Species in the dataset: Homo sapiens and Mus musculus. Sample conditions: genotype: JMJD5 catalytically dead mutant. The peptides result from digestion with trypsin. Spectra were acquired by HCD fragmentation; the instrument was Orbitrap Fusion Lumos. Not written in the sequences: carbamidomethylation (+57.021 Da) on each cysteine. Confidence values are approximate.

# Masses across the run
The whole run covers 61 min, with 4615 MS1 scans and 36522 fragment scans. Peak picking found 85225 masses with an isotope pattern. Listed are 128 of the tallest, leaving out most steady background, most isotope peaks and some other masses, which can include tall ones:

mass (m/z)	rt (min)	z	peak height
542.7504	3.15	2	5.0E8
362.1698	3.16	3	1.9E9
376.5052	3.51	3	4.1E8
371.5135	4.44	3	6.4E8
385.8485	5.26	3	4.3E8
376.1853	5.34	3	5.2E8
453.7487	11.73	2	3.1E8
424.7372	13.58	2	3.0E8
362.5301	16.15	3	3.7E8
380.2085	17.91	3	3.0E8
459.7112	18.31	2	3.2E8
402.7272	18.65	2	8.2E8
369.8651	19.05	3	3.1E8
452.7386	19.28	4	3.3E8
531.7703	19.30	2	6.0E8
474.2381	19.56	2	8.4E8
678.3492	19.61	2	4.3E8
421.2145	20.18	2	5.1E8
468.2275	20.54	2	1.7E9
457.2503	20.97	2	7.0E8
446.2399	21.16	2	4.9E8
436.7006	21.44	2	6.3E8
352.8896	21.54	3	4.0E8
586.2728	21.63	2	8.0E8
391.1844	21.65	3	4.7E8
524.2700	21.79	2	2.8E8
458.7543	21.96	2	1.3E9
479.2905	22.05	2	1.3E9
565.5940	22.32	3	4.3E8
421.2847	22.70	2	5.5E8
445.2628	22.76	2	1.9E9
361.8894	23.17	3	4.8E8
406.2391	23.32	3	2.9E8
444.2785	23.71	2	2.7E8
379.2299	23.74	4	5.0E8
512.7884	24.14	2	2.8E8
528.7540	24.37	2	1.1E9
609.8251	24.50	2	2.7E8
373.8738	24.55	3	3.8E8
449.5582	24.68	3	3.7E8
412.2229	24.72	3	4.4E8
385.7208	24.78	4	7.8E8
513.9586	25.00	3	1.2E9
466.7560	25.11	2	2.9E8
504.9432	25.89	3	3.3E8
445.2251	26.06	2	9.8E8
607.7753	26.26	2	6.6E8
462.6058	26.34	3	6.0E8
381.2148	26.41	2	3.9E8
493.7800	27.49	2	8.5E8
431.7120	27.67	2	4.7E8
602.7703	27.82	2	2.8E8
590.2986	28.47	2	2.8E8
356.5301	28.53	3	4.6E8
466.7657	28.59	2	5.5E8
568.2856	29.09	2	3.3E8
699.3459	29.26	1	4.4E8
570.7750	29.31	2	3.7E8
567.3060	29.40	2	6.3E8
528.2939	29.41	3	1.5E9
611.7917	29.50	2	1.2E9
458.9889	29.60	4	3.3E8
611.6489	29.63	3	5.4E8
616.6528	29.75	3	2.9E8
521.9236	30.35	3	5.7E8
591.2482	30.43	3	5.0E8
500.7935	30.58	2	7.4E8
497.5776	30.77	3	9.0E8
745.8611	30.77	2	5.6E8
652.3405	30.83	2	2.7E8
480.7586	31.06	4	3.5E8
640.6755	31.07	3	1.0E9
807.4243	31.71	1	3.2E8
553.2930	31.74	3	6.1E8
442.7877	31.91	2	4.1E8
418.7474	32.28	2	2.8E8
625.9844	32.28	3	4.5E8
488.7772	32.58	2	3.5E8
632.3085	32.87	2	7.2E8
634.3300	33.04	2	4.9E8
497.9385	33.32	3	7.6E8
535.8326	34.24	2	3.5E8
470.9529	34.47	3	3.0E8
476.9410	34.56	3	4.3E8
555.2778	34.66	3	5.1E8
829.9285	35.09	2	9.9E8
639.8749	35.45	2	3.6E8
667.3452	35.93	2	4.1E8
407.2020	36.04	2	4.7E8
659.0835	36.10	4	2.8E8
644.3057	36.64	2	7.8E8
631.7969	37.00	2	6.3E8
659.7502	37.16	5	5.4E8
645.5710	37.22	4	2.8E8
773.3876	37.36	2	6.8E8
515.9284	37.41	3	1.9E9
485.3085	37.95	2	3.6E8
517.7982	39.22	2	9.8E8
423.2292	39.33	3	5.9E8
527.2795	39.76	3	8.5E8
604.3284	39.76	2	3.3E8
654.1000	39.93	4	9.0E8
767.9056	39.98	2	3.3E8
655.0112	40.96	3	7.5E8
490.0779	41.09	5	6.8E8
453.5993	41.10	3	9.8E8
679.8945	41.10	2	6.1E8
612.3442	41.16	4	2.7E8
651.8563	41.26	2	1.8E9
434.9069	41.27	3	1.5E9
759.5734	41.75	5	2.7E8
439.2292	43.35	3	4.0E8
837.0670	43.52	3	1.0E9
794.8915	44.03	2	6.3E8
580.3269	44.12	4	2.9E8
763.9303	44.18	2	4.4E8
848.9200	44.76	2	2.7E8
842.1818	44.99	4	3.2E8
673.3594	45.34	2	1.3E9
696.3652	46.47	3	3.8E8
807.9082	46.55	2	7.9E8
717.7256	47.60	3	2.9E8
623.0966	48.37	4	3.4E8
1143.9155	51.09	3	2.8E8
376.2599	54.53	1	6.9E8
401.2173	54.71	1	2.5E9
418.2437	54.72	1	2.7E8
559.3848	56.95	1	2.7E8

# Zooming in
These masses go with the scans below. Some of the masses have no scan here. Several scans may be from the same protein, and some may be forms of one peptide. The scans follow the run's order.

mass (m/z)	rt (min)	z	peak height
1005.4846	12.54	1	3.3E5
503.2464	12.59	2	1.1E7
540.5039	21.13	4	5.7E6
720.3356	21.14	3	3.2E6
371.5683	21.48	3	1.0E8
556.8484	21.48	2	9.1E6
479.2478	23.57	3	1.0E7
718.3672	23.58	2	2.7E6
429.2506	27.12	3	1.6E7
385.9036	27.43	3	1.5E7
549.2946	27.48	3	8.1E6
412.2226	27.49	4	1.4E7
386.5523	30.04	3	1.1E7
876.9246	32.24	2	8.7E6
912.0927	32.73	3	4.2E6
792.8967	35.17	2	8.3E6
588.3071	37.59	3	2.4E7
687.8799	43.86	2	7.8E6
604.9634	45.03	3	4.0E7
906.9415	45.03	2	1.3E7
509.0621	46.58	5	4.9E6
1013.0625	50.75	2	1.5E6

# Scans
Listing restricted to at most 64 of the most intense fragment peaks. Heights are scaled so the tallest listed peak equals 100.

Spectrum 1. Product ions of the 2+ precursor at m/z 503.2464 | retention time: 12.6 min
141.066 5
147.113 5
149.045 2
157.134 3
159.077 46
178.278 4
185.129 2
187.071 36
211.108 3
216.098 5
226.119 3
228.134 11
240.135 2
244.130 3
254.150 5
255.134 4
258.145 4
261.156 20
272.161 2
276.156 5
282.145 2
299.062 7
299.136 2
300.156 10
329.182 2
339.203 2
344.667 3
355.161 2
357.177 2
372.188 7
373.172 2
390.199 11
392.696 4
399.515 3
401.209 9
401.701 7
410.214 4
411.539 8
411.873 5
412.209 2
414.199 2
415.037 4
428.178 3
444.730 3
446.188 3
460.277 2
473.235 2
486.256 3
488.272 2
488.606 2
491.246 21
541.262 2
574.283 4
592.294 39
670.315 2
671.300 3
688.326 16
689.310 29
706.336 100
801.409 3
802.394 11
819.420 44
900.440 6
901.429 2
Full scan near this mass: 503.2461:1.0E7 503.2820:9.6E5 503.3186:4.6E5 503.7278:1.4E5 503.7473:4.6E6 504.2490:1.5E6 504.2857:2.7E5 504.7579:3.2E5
Peak annotations:
y1 +K	147.113
y2 +N	261.156
y3 +E	390.199
y4 +T	491.246
y5 +T	592.294
y6 +N	706.336
y7 +L	819.420
y7++	410.214
b2 +DA	187.071
b3 +L	300.156
b4 +N	414.199
y2-NH3	244.130
y3-H2O	372.188
y3-NH3	373.172
y4-H2O	473.235
y5-H2O	574.283
y6-H2O	688.326
y6-NH3	689.310
y6-H2O++	344.667
y7-H2O	801.409
y7-NH3	802.394
y7-H2O++	401.209
y7-NH3++	401.701
b3-H2O	282.145
a2	159.077
a3	272.161
internal-AL-CO	157.134
internal-AL	185.129
internal-NT	216.098
internal-LN	228.134
internal-LNT	329.182
internal-NTTE	446.188
Suggested sequence: DALNTTENK - 99%

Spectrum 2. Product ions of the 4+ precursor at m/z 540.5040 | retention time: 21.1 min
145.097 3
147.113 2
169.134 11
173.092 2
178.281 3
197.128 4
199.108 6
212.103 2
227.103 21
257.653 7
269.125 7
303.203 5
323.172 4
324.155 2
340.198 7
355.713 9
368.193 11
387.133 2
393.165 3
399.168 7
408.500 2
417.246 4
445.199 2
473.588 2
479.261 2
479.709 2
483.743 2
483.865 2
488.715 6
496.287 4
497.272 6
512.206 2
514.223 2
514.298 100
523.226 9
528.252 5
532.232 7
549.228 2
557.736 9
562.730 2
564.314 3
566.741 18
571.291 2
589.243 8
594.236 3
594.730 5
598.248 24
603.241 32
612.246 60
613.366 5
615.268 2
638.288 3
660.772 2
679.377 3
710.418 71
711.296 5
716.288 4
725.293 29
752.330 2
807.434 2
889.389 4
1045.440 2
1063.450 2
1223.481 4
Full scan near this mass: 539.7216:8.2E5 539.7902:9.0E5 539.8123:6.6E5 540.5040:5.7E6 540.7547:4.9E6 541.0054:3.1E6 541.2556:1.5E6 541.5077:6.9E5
Peak annotations:
y1 +K	147.113
y3 +GV	303.203
y4 +N	417.246
y5 +P	514.298
y5++	257.653
y6 +V	613.366
y7 +P	710.418
y7++	355.713
b2 +AT	173.092
b6	638.288
b7 +N	752.330
b8 +H	889.389
b8++	445.199
b9++ +S	488.715
b10 +S	1063.450
b10++	532.232
b11 +C	1223.481
b11++	612.246
b11+++	408.500
b12++ +P	660.772
b13++ +E	725.293
b13+++	483.865
y5-NH3	497.272
b9-H2O++	479.709
b10-H2O	1045.440
b10-H2O++	523.226
b11-H2O++	603.241
b13-H2O++	716.288
a2	145.097
internal-PV-CO	169.134
internal-PV	197.128
internal-PE-CO	199.108
internal-PN	212.103
internal-PE	227.103
internal-PNG	269.125
internal-PEP	324.155
internal-VPNG	368.193
internal-CPE	387.133
internal-PVPNGV	564.314
Suggested sequence: ATDNHVNHSSCPEPVPNGVK - 99%

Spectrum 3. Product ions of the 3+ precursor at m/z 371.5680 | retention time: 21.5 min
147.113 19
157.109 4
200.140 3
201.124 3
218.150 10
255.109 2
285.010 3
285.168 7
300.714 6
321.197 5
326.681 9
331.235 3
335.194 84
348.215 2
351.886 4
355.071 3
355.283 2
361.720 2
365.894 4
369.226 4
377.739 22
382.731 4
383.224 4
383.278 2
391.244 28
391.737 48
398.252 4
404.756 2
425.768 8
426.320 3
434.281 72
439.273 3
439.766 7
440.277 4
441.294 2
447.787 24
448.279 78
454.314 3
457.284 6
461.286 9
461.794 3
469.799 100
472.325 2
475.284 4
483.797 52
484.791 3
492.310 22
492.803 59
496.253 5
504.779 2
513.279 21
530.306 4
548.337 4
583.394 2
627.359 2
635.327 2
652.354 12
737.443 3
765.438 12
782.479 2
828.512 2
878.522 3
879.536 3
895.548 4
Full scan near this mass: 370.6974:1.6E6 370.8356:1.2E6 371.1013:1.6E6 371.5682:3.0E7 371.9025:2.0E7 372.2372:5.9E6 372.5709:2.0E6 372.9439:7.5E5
Peak annotations:
y1 +K	147.113
y2 +A	218.150
y3 +I	331.235
y5++ +RI	300.714
b2 +RQ	285.168
b3 +L	398.252
b4 +D	513.279
b5++ +R	335.194
b6++ +I	391.737
b7 +I	895.548
b7++	448.279
b8++ +A	483.797
y2-H2O	200.140
y2-NH3	201.124
y5-NH3	583.394
b4-NH3	496.253
b5-NH3	652.354
b5-NH3++	326.681
b6-NH3	765.438
b6-H2O++	382.731
b6-NH3++	383.224
b7-NH3	878.522
b7-H2O++	439.273
b7-NH3++	439.766
b8-NH3++	475.284
precursor-NH3+++	365.894
internal-RII	383.278
internal-RIIA	454.314
Suggested sequence: RQLDRIIAK - 99%

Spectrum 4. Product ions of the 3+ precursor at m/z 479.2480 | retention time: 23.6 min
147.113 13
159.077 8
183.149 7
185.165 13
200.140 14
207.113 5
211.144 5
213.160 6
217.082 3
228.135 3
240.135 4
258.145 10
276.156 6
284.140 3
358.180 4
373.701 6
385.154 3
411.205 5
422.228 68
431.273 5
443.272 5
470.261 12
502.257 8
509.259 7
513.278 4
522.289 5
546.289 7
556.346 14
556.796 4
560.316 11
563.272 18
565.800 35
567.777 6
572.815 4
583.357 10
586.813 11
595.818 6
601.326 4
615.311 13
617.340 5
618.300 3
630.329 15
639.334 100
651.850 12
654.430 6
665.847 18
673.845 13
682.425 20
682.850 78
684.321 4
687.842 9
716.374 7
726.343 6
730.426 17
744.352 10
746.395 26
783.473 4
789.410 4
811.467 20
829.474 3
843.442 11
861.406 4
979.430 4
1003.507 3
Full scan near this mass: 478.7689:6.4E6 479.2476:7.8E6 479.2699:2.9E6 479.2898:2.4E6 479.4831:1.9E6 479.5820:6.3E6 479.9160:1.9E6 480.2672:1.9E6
Peak annotations:
y8	861.406
y9++ +R	509.259
y11++ +FL	639.334
y12++ +S	682.850
b2 +AS	159.077
b11++	601.326
b12++ +E	665.847
y2-H2O	217.082
y11-H2O++	630.329
y12-H2O++	673.845
Suggested sequence: ASFLRAQERAAES - 99%
Looks chimeric with: LPWEQRK, charge 2, m/z 478.77; its peaks: y1 147.113, b2 211.144, y3 431.273, y4 560.316, y5 746.395, y6 843.442

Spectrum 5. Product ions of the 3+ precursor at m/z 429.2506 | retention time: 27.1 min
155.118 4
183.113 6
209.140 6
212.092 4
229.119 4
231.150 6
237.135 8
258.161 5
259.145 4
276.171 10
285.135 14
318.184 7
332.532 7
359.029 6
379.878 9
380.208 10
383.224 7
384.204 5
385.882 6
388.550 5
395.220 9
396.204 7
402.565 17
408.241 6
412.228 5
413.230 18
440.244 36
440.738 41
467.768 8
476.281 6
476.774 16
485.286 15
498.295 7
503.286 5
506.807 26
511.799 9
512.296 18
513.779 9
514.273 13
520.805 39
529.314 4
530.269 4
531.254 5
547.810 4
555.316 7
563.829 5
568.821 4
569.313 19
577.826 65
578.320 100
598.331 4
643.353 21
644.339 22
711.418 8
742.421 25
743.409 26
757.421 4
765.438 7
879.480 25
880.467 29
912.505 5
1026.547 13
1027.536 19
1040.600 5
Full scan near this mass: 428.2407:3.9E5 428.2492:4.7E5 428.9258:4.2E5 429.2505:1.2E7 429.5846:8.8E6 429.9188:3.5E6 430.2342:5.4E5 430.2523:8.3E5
Peak annotations:
b2 +KF	276.171
b3 +H	413.230
b4 +V	512.296
b8++	485.286
b9 +A	1040.600
b9++	520.805
b10++ +N	577.826
y2-NH3	229.119
y6-H2O	643.353
y6-NH3	644.339
y7-NH3	757.421
b2-H2O	258.161
b2-NH3	259.145
b3-H2O	395.220
b3-NH3	396.204
b8-H2O++	476.281
b8-NH3++	476.774
b9-H2O++	511.799
b10-H2O++	568.821
b10-NH3++	569.313
internal-FHV	384.204
Suggested sequence: KFHVLRTSANL - 99%

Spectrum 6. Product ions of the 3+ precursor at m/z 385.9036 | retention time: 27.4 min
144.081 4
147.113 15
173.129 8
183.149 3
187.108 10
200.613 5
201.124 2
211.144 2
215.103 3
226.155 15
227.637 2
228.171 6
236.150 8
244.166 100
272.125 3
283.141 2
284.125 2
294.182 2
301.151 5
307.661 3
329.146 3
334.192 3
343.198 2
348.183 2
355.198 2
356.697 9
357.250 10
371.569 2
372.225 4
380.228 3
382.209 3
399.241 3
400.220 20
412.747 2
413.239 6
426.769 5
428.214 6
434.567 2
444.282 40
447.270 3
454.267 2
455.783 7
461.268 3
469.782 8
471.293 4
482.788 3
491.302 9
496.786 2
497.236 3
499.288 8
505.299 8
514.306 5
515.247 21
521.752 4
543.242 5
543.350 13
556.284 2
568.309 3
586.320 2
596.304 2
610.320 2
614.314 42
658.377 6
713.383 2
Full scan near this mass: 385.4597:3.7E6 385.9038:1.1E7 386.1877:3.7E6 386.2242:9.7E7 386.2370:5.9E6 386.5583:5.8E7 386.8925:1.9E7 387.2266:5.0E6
Peak annotations:
y1 +K	147.113
b4	556.284
b5++ +R	356.697
b6++ +I	413.239
b7++ +I	469.782
b8++ +A	505.299
y2-NH3	201.124
b5-NH3++	348.183
b7-NH3++	461.268
b8-NH3++	496.786
precursor-NH3+++	380.228
Suggested sequence: [Carbamyl]-RQLDRIIAK - 30% or something unlisted - 70%

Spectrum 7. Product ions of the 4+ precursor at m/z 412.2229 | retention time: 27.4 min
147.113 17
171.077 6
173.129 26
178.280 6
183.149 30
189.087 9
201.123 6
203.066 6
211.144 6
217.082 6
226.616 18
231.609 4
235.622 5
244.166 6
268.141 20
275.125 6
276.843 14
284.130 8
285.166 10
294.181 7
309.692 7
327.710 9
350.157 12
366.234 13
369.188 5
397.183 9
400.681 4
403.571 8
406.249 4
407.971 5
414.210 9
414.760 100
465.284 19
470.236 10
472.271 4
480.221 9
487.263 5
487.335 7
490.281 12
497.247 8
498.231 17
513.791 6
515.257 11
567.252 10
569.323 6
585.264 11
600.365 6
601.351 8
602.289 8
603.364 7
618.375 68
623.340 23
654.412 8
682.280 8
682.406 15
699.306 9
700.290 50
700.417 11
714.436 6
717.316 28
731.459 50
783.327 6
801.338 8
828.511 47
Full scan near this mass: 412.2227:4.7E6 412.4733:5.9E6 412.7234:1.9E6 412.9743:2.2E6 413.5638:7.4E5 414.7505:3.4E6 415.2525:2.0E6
Peak annotations:
y1 +K	147.113
y4 +RAL	487.335
y5 +M	618.375
y5++	309.692
y6 +I	731.459
y6++	366.234
y7 +P	828.511
y7++	414.760
y7+++	276.843
y8++ +T	465.284
b2 +QR	285.166
b3 +E	414.210
b4 +T	515.257
b5 +S	602.289
b6 +D	717.316
y5-NH3	601.351
y6-NH3	714.436
y7-NH3++	406.249
y9-H2O++	513.791
b2-NH3	268.141
b3-NH3	397.183
b4-H2O	497.247
b4-NH3	498.231
b5-NH3	585.264
b6-H2O	699.306
b6-NH3	700.290
b6-H2O++	350.157
b7-NH3	801.338
b7-H2O++	400.681
a4	487.263
precursor-NH3++++	407.971
internal-TS-H2O	171.077
internal-PI-CO	183.149
internal-TS	189.087
internal-SD	203.066
internal-PI	211.144
internal-DT	217.082
internal-IMRA	472.271
internal-PIMRA	569.323
internal-PIMRAL	682.406
Suggested sequence: QRETSDTPIMRALK - 99%

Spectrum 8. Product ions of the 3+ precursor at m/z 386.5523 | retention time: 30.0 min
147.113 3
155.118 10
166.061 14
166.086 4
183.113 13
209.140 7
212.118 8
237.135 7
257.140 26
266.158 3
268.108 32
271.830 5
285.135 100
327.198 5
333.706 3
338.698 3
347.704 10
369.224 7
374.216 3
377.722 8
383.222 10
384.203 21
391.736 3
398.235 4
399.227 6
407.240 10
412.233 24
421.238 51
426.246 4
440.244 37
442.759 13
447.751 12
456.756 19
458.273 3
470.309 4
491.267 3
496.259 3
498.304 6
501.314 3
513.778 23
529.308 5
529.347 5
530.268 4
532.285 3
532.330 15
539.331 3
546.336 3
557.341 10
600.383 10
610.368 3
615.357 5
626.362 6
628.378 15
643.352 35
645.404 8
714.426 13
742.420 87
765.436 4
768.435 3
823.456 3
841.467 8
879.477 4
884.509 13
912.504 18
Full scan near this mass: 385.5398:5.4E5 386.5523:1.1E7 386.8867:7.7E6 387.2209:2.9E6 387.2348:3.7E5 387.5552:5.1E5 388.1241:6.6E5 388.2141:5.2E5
Relative to scan 5, the neutral mass is about 128.09 Da lighter. Shifted by that mass, divided by the ion's charge: scan 5's b3 to 285.135 (b2 here), b4 to 384.203 (b3 here), b8++ to 421.238 (b7++ here), b9 to 912.504 (b8 here), b9++ to 456.756 (b8++ here).
Peak annotations:
b2 +FH	285.135
b3 +V	384.203
b5++ +LR	327.198
b6++ +T	377.722
b7 +S	841.467
b7++	421.238
b8 +A	912.504
b8++	456.756
b9++ +N	513.778
y6-H2O	643.352
b7-H2O	823.456
b7-H2O++	412.233
b8-H2O++	447.751
a2	257.140
a8	884.509
internal-HV-CO	209.140
internal-HV	237.135
internal-LRTS	458.273
internal-VLRT	470.309
Suggested sequence: FHVLRTSANL - 99%

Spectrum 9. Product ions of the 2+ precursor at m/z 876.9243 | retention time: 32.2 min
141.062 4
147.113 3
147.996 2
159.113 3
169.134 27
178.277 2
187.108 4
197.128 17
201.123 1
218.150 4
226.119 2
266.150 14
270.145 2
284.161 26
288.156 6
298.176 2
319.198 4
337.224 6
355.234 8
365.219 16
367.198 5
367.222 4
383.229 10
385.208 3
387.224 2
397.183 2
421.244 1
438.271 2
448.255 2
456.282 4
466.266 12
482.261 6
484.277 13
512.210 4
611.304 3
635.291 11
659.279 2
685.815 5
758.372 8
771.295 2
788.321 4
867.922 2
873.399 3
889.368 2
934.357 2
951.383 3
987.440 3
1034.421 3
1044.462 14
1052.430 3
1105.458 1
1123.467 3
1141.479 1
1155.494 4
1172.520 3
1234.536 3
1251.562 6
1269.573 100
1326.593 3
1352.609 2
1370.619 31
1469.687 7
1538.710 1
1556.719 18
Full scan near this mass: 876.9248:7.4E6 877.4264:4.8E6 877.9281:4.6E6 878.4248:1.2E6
Peak annotations:
y1 +K	147.113
y2 +A	218.150
y3 +T	319.198
y4 +Y	482.261
y5 +E	611.304
y6 +F	758.372
y7 +D	873.399
y8 +N	987.440
y9 +G	1044.462
y10 +Q	1172.520
y11 +P	1269.573
y11++	635.291
y12 +T	1370.619
y12++	685.815
y13 +V	1469.687
y14 +S	1556.719
b2 +PV	197.128
b3 +S	284.161
b4 +V	383.229
b5 +T	484.277
y2-NH3	201.123
y10-NH3	1155.494
y11-H2O	1251.562
y12-H2O	1352.609
y14-H2O	1538.710
b3-H2O	266.150
b4-H2O	365.219
b5-H2O	466.266
a2	169.134
a4	355.234
a5	456.282
precursor-H2O++	867.922
internal-VS-CO	159.113
internal-VS	187.108
internal-PQ	226.119
internal-SVT-H2O	270.145
internal-SVT	288.156
internal-VTP	298.176
internal-SVTP	385.208
internal-VSVT	387.224
internal-PQGN	397.183
internal-PQGND	512.210
internal-PQGNDF	659.279
Suggested sequence: PVSVTPQGNDFEYTAK - 99%

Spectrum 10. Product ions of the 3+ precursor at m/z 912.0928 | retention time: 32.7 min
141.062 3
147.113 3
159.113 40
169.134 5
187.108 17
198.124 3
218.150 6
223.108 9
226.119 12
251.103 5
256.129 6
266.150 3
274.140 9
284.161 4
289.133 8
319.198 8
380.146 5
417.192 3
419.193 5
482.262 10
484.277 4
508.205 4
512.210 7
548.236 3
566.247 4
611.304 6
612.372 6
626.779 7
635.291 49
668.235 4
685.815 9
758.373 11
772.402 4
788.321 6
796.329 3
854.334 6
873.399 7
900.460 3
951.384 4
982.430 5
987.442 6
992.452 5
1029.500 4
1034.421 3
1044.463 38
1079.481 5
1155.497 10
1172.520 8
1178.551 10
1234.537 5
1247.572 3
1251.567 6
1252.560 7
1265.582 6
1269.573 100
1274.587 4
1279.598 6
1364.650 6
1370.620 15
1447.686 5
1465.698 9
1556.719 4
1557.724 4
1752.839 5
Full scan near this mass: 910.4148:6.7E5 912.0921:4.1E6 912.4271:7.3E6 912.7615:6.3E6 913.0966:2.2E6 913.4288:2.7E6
Compared with scan 9, this peptide measures about 981.42 Da heavier. Recurring here: scan 9's y8, y9, y10, y11, y11++, y12, y12++ and y14. Shifted by that mass: scan 9's b2 to 1178.551 (b10 here), b3 to 1265.582 (b11 here), b4 to 1364.650 (b12 here), b5 to 1465.698 (b13 here).
Peak annotations:
y1 +K	147.113
y2 +A	218.150
y3 +T	319.198
y4 +Y	482.262
y5 +E	611.304
y6 +F	758.373
y7 +D	873.399
y8 +N	987.442
y9 +G	1044.463
y10 +Q	1172.520
y11 +P	1269.573
y11++	635.291
y12 +T	1370.620
y12++	685.815
y14 +SV	1556.719
y16 +PV	1752.839
y22++	1274.587
b2 +SV	187.108
b3 +S	274.140
b5 +YE	566.247
b7 +QC	854.334
b8 +K	982.430
b9 +P	1079.481
b10 +V	1178.551
b11 +S	1265.582
b12 +V	1364.650
b13 +T	1465.698
y10-NH3	1155.497
y11-H2O	1251.567
y11-NH3++	626.779
b3-H2O	256.129
b4-H2O	419.193
b5-H2O	548.236
b11-H2O	1247.572
b13-H2O	1447.686
a2	159.113
internal-PQ-CO	198.124
internal-SY-CO	223.108
internal-PQ	226.119
internal-SY	251.103
internal-PVS-H2O	266.150
internal-PVS	284.161
internal-CK	289.133
internal-SYE	380.146
internal-QCK	417.192
internal-PVSVT	484.277
internal-SYEQ	508.205
internal-PQGND	512.210
y11-H2O isotope	1252.560
y14 isotope	1557.724
Suggested sequence: SVSYEQCKPVSVTPQGNDFEYTAK - 99%

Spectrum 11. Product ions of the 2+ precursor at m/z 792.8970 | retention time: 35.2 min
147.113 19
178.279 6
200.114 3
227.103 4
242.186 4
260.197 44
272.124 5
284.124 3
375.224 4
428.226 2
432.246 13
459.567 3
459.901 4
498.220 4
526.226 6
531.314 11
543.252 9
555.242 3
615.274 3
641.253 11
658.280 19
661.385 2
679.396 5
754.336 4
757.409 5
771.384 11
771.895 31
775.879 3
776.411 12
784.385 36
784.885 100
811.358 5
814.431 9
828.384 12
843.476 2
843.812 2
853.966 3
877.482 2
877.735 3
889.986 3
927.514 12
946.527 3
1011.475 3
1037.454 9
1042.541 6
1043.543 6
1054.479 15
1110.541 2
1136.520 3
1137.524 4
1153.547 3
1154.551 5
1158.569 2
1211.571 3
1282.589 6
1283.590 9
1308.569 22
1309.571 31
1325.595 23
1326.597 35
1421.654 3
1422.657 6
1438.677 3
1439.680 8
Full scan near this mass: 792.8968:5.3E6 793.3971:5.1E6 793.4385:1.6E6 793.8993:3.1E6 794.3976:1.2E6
Peak annotations:
y1 +K	147.113
y2 +I	260.197
y3 +D	375.224
y4 +G	432.246
y5 +V	531.314
y7 +PE	757.409
y8 +G	814.431
y9 +L	927.514
y10 +D	1042.541
b1 +[Carbamyl]-R	200.114
b3 +EV	428.226
b4 +D	543.252
b5 +D	658.280
b7 +LG	828.384
b9 +PE	1054.479
b10 +V	1153.547
b12 +GD	1325.595
b13 +I	1438.677
y2-H2O	242.186
b4-NH3	526.226
b5-NH3	641.253
b6-NH3	754.336
b7-NH3	811.358
b9-NH3	1037.454
b10-NH3	1136.520
b12-NH3	1308.569
b13-NH3	1421.654
precursor-NH3++	784.385
internal-PE	227.103
internal-VGD	272.124
internal-GPE	284.124
internal-PEVGD	498.220
y10 isotope	1043.543
b10-NH3 isotope	1137.524
b12-NH3 isotope	1309.571
b12 isotope	1326.597
Suggested sequence: [Carbamyl]-REVDDLGPEVGDIK - 85% or something unlisted - 15%

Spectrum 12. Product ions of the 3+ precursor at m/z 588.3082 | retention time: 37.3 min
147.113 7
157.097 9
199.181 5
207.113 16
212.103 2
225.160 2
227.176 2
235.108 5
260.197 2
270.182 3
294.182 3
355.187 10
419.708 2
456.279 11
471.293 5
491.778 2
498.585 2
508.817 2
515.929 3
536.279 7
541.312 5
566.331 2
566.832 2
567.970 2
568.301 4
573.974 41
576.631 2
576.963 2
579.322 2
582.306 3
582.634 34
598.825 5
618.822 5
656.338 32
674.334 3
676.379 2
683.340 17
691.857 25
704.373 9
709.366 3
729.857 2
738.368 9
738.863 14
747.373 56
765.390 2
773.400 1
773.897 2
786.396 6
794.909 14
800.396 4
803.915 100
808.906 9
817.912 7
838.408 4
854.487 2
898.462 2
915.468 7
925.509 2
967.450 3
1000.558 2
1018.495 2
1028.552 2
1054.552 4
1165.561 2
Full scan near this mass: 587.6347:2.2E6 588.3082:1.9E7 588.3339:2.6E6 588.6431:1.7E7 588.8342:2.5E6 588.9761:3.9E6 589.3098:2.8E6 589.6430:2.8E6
Peak annotations:
y1 +K	147.113
y6	709.366
y6++	355.187
y7 +E	838.408
y7++	419.708
y8 +E	967.450
y10++ +RI	618.822
y11++ +E	683.340
y12++ +Q	747.373
y12+++	498.585
y13++ +L	803.915
y13+++	536.279
b1 +[Carbamyl]-I	157.097
b2 +L	270.182
b7	925.509
b8 +E	1054.552
b12++	765.390
b13++ +S	808.906
y11-H2O++	674.334
y12-H2O++	738.368
y12-NH3++	738.863
y13-H2O++	794.909
b13-NH3++	800.396
precursor-H2O+++	582.306
precursor-NH3+++	582.634
Suggested sequence: [Carbamyl]-ILQERIEEMRTSSK - 85% or something unlisted - 15%

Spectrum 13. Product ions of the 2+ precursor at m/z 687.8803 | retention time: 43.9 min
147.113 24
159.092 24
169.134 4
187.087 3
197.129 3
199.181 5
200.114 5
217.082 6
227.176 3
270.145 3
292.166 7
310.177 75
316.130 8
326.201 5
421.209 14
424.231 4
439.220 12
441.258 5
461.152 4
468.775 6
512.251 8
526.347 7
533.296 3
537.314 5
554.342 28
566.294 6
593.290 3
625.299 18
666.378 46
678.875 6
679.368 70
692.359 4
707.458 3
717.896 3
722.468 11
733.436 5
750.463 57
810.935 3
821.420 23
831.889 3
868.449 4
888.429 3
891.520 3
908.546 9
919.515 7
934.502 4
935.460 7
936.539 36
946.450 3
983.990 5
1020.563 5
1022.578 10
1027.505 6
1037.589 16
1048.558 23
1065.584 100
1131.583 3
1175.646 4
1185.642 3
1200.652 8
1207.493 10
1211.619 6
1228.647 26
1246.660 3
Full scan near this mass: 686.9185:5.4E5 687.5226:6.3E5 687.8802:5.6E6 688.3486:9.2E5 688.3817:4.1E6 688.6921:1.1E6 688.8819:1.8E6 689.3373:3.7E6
Peak annotations:
y1 +K	147.113
y2 +Y	310.177
y3 +E	439.220
y4 +W	625.299
y6 +PV	821.420
y7 +L	934.502
y9 +LQ	1175.646
b1 +[Carbamyl]-R	200.114
b3 +LQ	441.258
b4 +L	554.342
b5++ +P	326.201
b6 +V	750.463
b7 +W	936.539
b7++	468.775
b8 +E	1065.584
b8++	533.296
b9 +Y	1228.647
y2-H2O	292.166
y3-H2O	421.209
b3-NH3	424.231
b4-NH3	537.314
b6-NH3	733.436
b7-NH3	919.515
b8-NH3	1048.558
b9-NH3	1211.619
a4	526.347
a6	722.468
a7	908.546
a8	1037.589
a9	1200.652
precursor-H2O++	678.875
precursor-NH3++	679.368
internal-PV-CO	169.134
internal-PV	197.129
internal-WE	316.130
internal-PVWE	512.251
imm W	159.092
Suggested sequence: [Carbamyl]-RLQLPVWEYK - 85% or something unlisted - 15%

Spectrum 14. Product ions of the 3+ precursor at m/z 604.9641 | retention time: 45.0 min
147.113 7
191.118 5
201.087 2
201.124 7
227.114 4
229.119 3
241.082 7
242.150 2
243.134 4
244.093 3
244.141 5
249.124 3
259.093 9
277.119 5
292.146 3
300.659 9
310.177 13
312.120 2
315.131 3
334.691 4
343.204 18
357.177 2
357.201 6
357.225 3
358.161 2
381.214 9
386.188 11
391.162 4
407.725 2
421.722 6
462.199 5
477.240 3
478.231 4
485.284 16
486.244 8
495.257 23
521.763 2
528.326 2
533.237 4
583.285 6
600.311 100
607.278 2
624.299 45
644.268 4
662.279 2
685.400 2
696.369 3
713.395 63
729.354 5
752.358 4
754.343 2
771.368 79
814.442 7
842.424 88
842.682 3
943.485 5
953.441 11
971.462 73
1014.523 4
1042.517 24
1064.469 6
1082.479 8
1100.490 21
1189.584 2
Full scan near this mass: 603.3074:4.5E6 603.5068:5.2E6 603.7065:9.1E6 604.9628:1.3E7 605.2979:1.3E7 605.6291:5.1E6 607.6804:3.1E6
Peak annotations:
y1 +K	147.113
y2 +Y	310.177
y3 +A	381.214
y4 +N	495.257
y5 +E	624.299
y6 +F	771.368
y6++	386.188
y9 +EEA	1100.490
b2 +SR	244.141
b3 +L	357.225
b4 +Q	485.284
b5 +D	600.311
b5++	300.659
b6 +L	713.395
b6++	357.201
b7++ +E	421.722
b8++ +E	486.244
b9 +A	1042.517
b9++	521.763
b10 +F	1189.584
b13++ +ENA	752.358
y4-NH3	478.231
y5-NH3	607.278
y6-NH3	754.343
y8-H2O	953.441
y9-H2O	1082.479
b2-NH3	227.114
b5-NH3	583.285
b5-NH3++	292.146
b6-NH3	696.369
b8-H2O++	477.240
a6	685.400
a9	1014.523
internal-EA	201.087
internal-DL-CO	201.124
internal-DL	229.119
internal-EE-H2O	241.082
internal-LQ	242.150
internal-LE	243.134
internal-QD	244.093
internal-FE-CO	249.124
internal-EE	259.093
internal-FE	277.119
internal-ENA	315.131
internal-LQD	357.177
internal-DLE	358.161
internal-FEN	391.162
internal-AFEN	462.199
Suggested sequence: SRLQDLEEAFENAYK - 99%

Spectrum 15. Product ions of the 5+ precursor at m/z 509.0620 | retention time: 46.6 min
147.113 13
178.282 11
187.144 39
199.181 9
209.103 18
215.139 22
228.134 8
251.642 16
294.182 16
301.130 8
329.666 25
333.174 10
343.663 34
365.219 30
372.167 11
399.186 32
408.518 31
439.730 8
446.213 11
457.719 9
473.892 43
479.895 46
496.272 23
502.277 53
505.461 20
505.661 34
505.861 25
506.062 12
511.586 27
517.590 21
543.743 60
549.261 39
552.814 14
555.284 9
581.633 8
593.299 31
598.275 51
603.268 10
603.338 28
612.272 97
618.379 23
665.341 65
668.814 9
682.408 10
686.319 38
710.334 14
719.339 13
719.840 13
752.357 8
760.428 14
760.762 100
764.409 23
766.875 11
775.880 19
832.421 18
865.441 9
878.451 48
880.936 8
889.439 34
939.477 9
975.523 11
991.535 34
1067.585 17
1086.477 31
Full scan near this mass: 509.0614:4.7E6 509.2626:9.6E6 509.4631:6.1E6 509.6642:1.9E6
Peak annotations:
y1 +K	147.113
y2 +F	294.182
y3 +A	365.219
y4 +H	502.277
y4++	251.642
y5 +Y	665.341
y5++	333.174
y6 +V	764.409
y7 +N	878.451
y7++	439.730
y8 +L	991.535
y8++	496.272
y9++ +L	552.814
y10++ +T	603.338
y15+++	581.633
b4	549.261
b5 +H	686.319
b5++	343.663
b7++ +ID	457.719
b9 +GD	1086.477
b9++	543.743
b10++ +H	612.272
b10+++	408.518
b11++ +L	668.814
b11+++	446.213
b12++ +T	719.339
b12+++	479.895
b13++ +L	775.880
b13+++	517.590
b14++ +L	832.421
b14+++	555.284
b15++ +N	889.439
b15+++	593.299
b10-H2O++	603.268
b12-H2O++	710.334
b13-H2O++	766.875
b15-NH3++	880.936
precursor-H2O^5	505.461
precursor-NH3^5	505.661
internal-LT-CO	187.144
internal-AH	209.103
internal-LT	215.139
internal-LN	228.134
internal-YH	301.130
internal-YHA	372.167
precursor-NH3^5 isotope	505.861
precursor-NH3^5 2nd isotope	506.062
b12++ isotope	719.840
Suggested sequence: [Carbamyl]-MRFAHIDGDHLTLLNVYHAFK - 80% or something unlisted - 20%

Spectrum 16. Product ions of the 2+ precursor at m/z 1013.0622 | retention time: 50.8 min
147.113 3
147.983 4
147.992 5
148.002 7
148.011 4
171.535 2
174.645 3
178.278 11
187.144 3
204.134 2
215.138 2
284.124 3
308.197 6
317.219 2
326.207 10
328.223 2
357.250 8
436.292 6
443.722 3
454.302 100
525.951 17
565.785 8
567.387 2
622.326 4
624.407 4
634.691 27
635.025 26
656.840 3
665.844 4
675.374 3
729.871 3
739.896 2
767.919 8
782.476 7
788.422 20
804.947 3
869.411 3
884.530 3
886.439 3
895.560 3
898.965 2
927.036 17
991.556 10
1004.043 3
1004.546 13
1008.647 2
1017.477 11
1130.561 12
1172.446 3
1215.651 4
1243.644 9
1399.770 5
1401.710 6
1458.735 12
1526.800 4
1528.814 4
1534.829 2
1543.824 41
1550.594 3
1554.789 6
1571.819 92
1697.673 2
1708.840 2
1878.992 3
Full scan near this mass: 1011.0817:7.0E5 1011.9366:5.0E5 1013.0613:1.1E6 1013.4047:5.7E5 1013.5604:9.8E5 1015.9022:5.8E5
Peak annotations:
y1 +K	147.113
y3 +PL	357.250
y4 +P	454.302
y5 +L	567.387
y6 +G	624.407
y8 +SA	782.476
y9 +I	895.560
y10 +L	1008.647
y18++	927.036
b8	886.439
b9 +M	1017.477
b10 +L	1130.561
b10++	565.785
b11 +I	1243.644
b11++	622.326
b12++ +S	665.844
b13 +A	1401.710
b14 +G	1458.735
b14++	729.871
b15 +L	1571.819
y4-H2O	436.292
b8-NH3	869.411
b12-H2O++	656.840
b15-NH3	1554.789
a11	1215.651
a15	1543.824
precursor-NH3++	1004.546
internal-LPP	308.197
Suggested sequence: [Carbamyl]-ELRASTNAMLISAGLPPLK - 70% or something unlisted - 30%

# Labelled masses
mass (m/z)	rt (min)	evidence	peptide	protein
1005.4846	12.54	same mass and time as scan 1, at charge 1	DALNTTENK	MPHOSPH9
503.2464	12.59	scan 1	DALNTTENK	MPHOSPH9
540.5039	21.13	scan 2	ATDNHVNHSSCPEPVPNGVK	MPHOSPH9
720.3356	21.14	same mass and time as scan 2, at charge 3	ATDNHVNHSSCPEPVPNGVK	MPHOSPH9
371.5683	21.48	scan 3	RQLDRIIAK	DHX15
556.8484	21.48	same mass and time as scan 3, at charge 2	RQLDRIIAK	DHX15
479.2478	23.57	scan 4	ASFLRAQERAAES	RPL5
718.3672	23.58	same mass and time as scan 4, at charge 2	ASFLRAQERAAES	RPL5
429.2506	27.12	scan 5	KFHVLRTSANL	MPHOSPH9
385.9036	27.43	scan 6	[Carbamyl]-RQLDRIIAK (only a guess)	DHX15, if the peptide is right
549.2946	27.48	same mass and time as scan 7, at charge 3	QRETSDTPIMRALK	MPHOSPH9
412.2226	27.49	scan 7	QRETSDTPIMRALK	MPHOSPH9
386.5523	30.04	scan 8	FHVLRTSANL	MPHOSPH9
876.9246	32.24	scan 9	PVSVTPQGNDFEYTAK	MPHOSPH9
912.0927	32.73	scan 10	SVSYEQCKPVSVTPQGNDFEYTAK	MPHOSPH9
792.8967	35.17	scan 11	[Carbamyl]-REVDDLGPEVGDIK	DHX15
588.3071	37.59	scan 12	[Carbamyl]-ILQERIEEMRTSSK	MPHOSPH9
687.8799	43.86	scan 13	[Carbamyl]-RLQLPVWEYK	DHX15
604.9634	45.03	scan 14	SRLQDLEEAFENAYK	MPHOSPH9
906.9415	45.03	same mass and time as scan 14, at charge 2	SRLQDLEEAFENAYK	MPHOSPH9
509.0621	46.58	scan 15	[Carbamyl]-MRFAHIDGDHLTLLNVYHAFK (uncertain)	DHX15, if the peptide is right
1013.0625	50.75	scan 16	[Carbamyl]-ELRASTNAMLISAGLPPLK (uncertain)	DHX15, if the peptide is right

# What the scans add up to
- Scans 1, 2, 5, 7, 8, 9, 10, 12 and 14: 9 peptides of M-phase phosphoprotein 9 (MPHOSPH9, Q99550). These scans cover residues 691-704, 715-729, 764-772, 887-900, 1052-1071, 1084-1107 and 1173-1183 of its 1183 residues.
- Scans 3, 11 and 13: 3 peptides of ATP-dependent RNA helicase DHX15 (DHX15, O43143). These scans cover residues 134-143, 371-384 and 778-786 of its 795 residues. Scans 6, 15 and 16 may belong here too.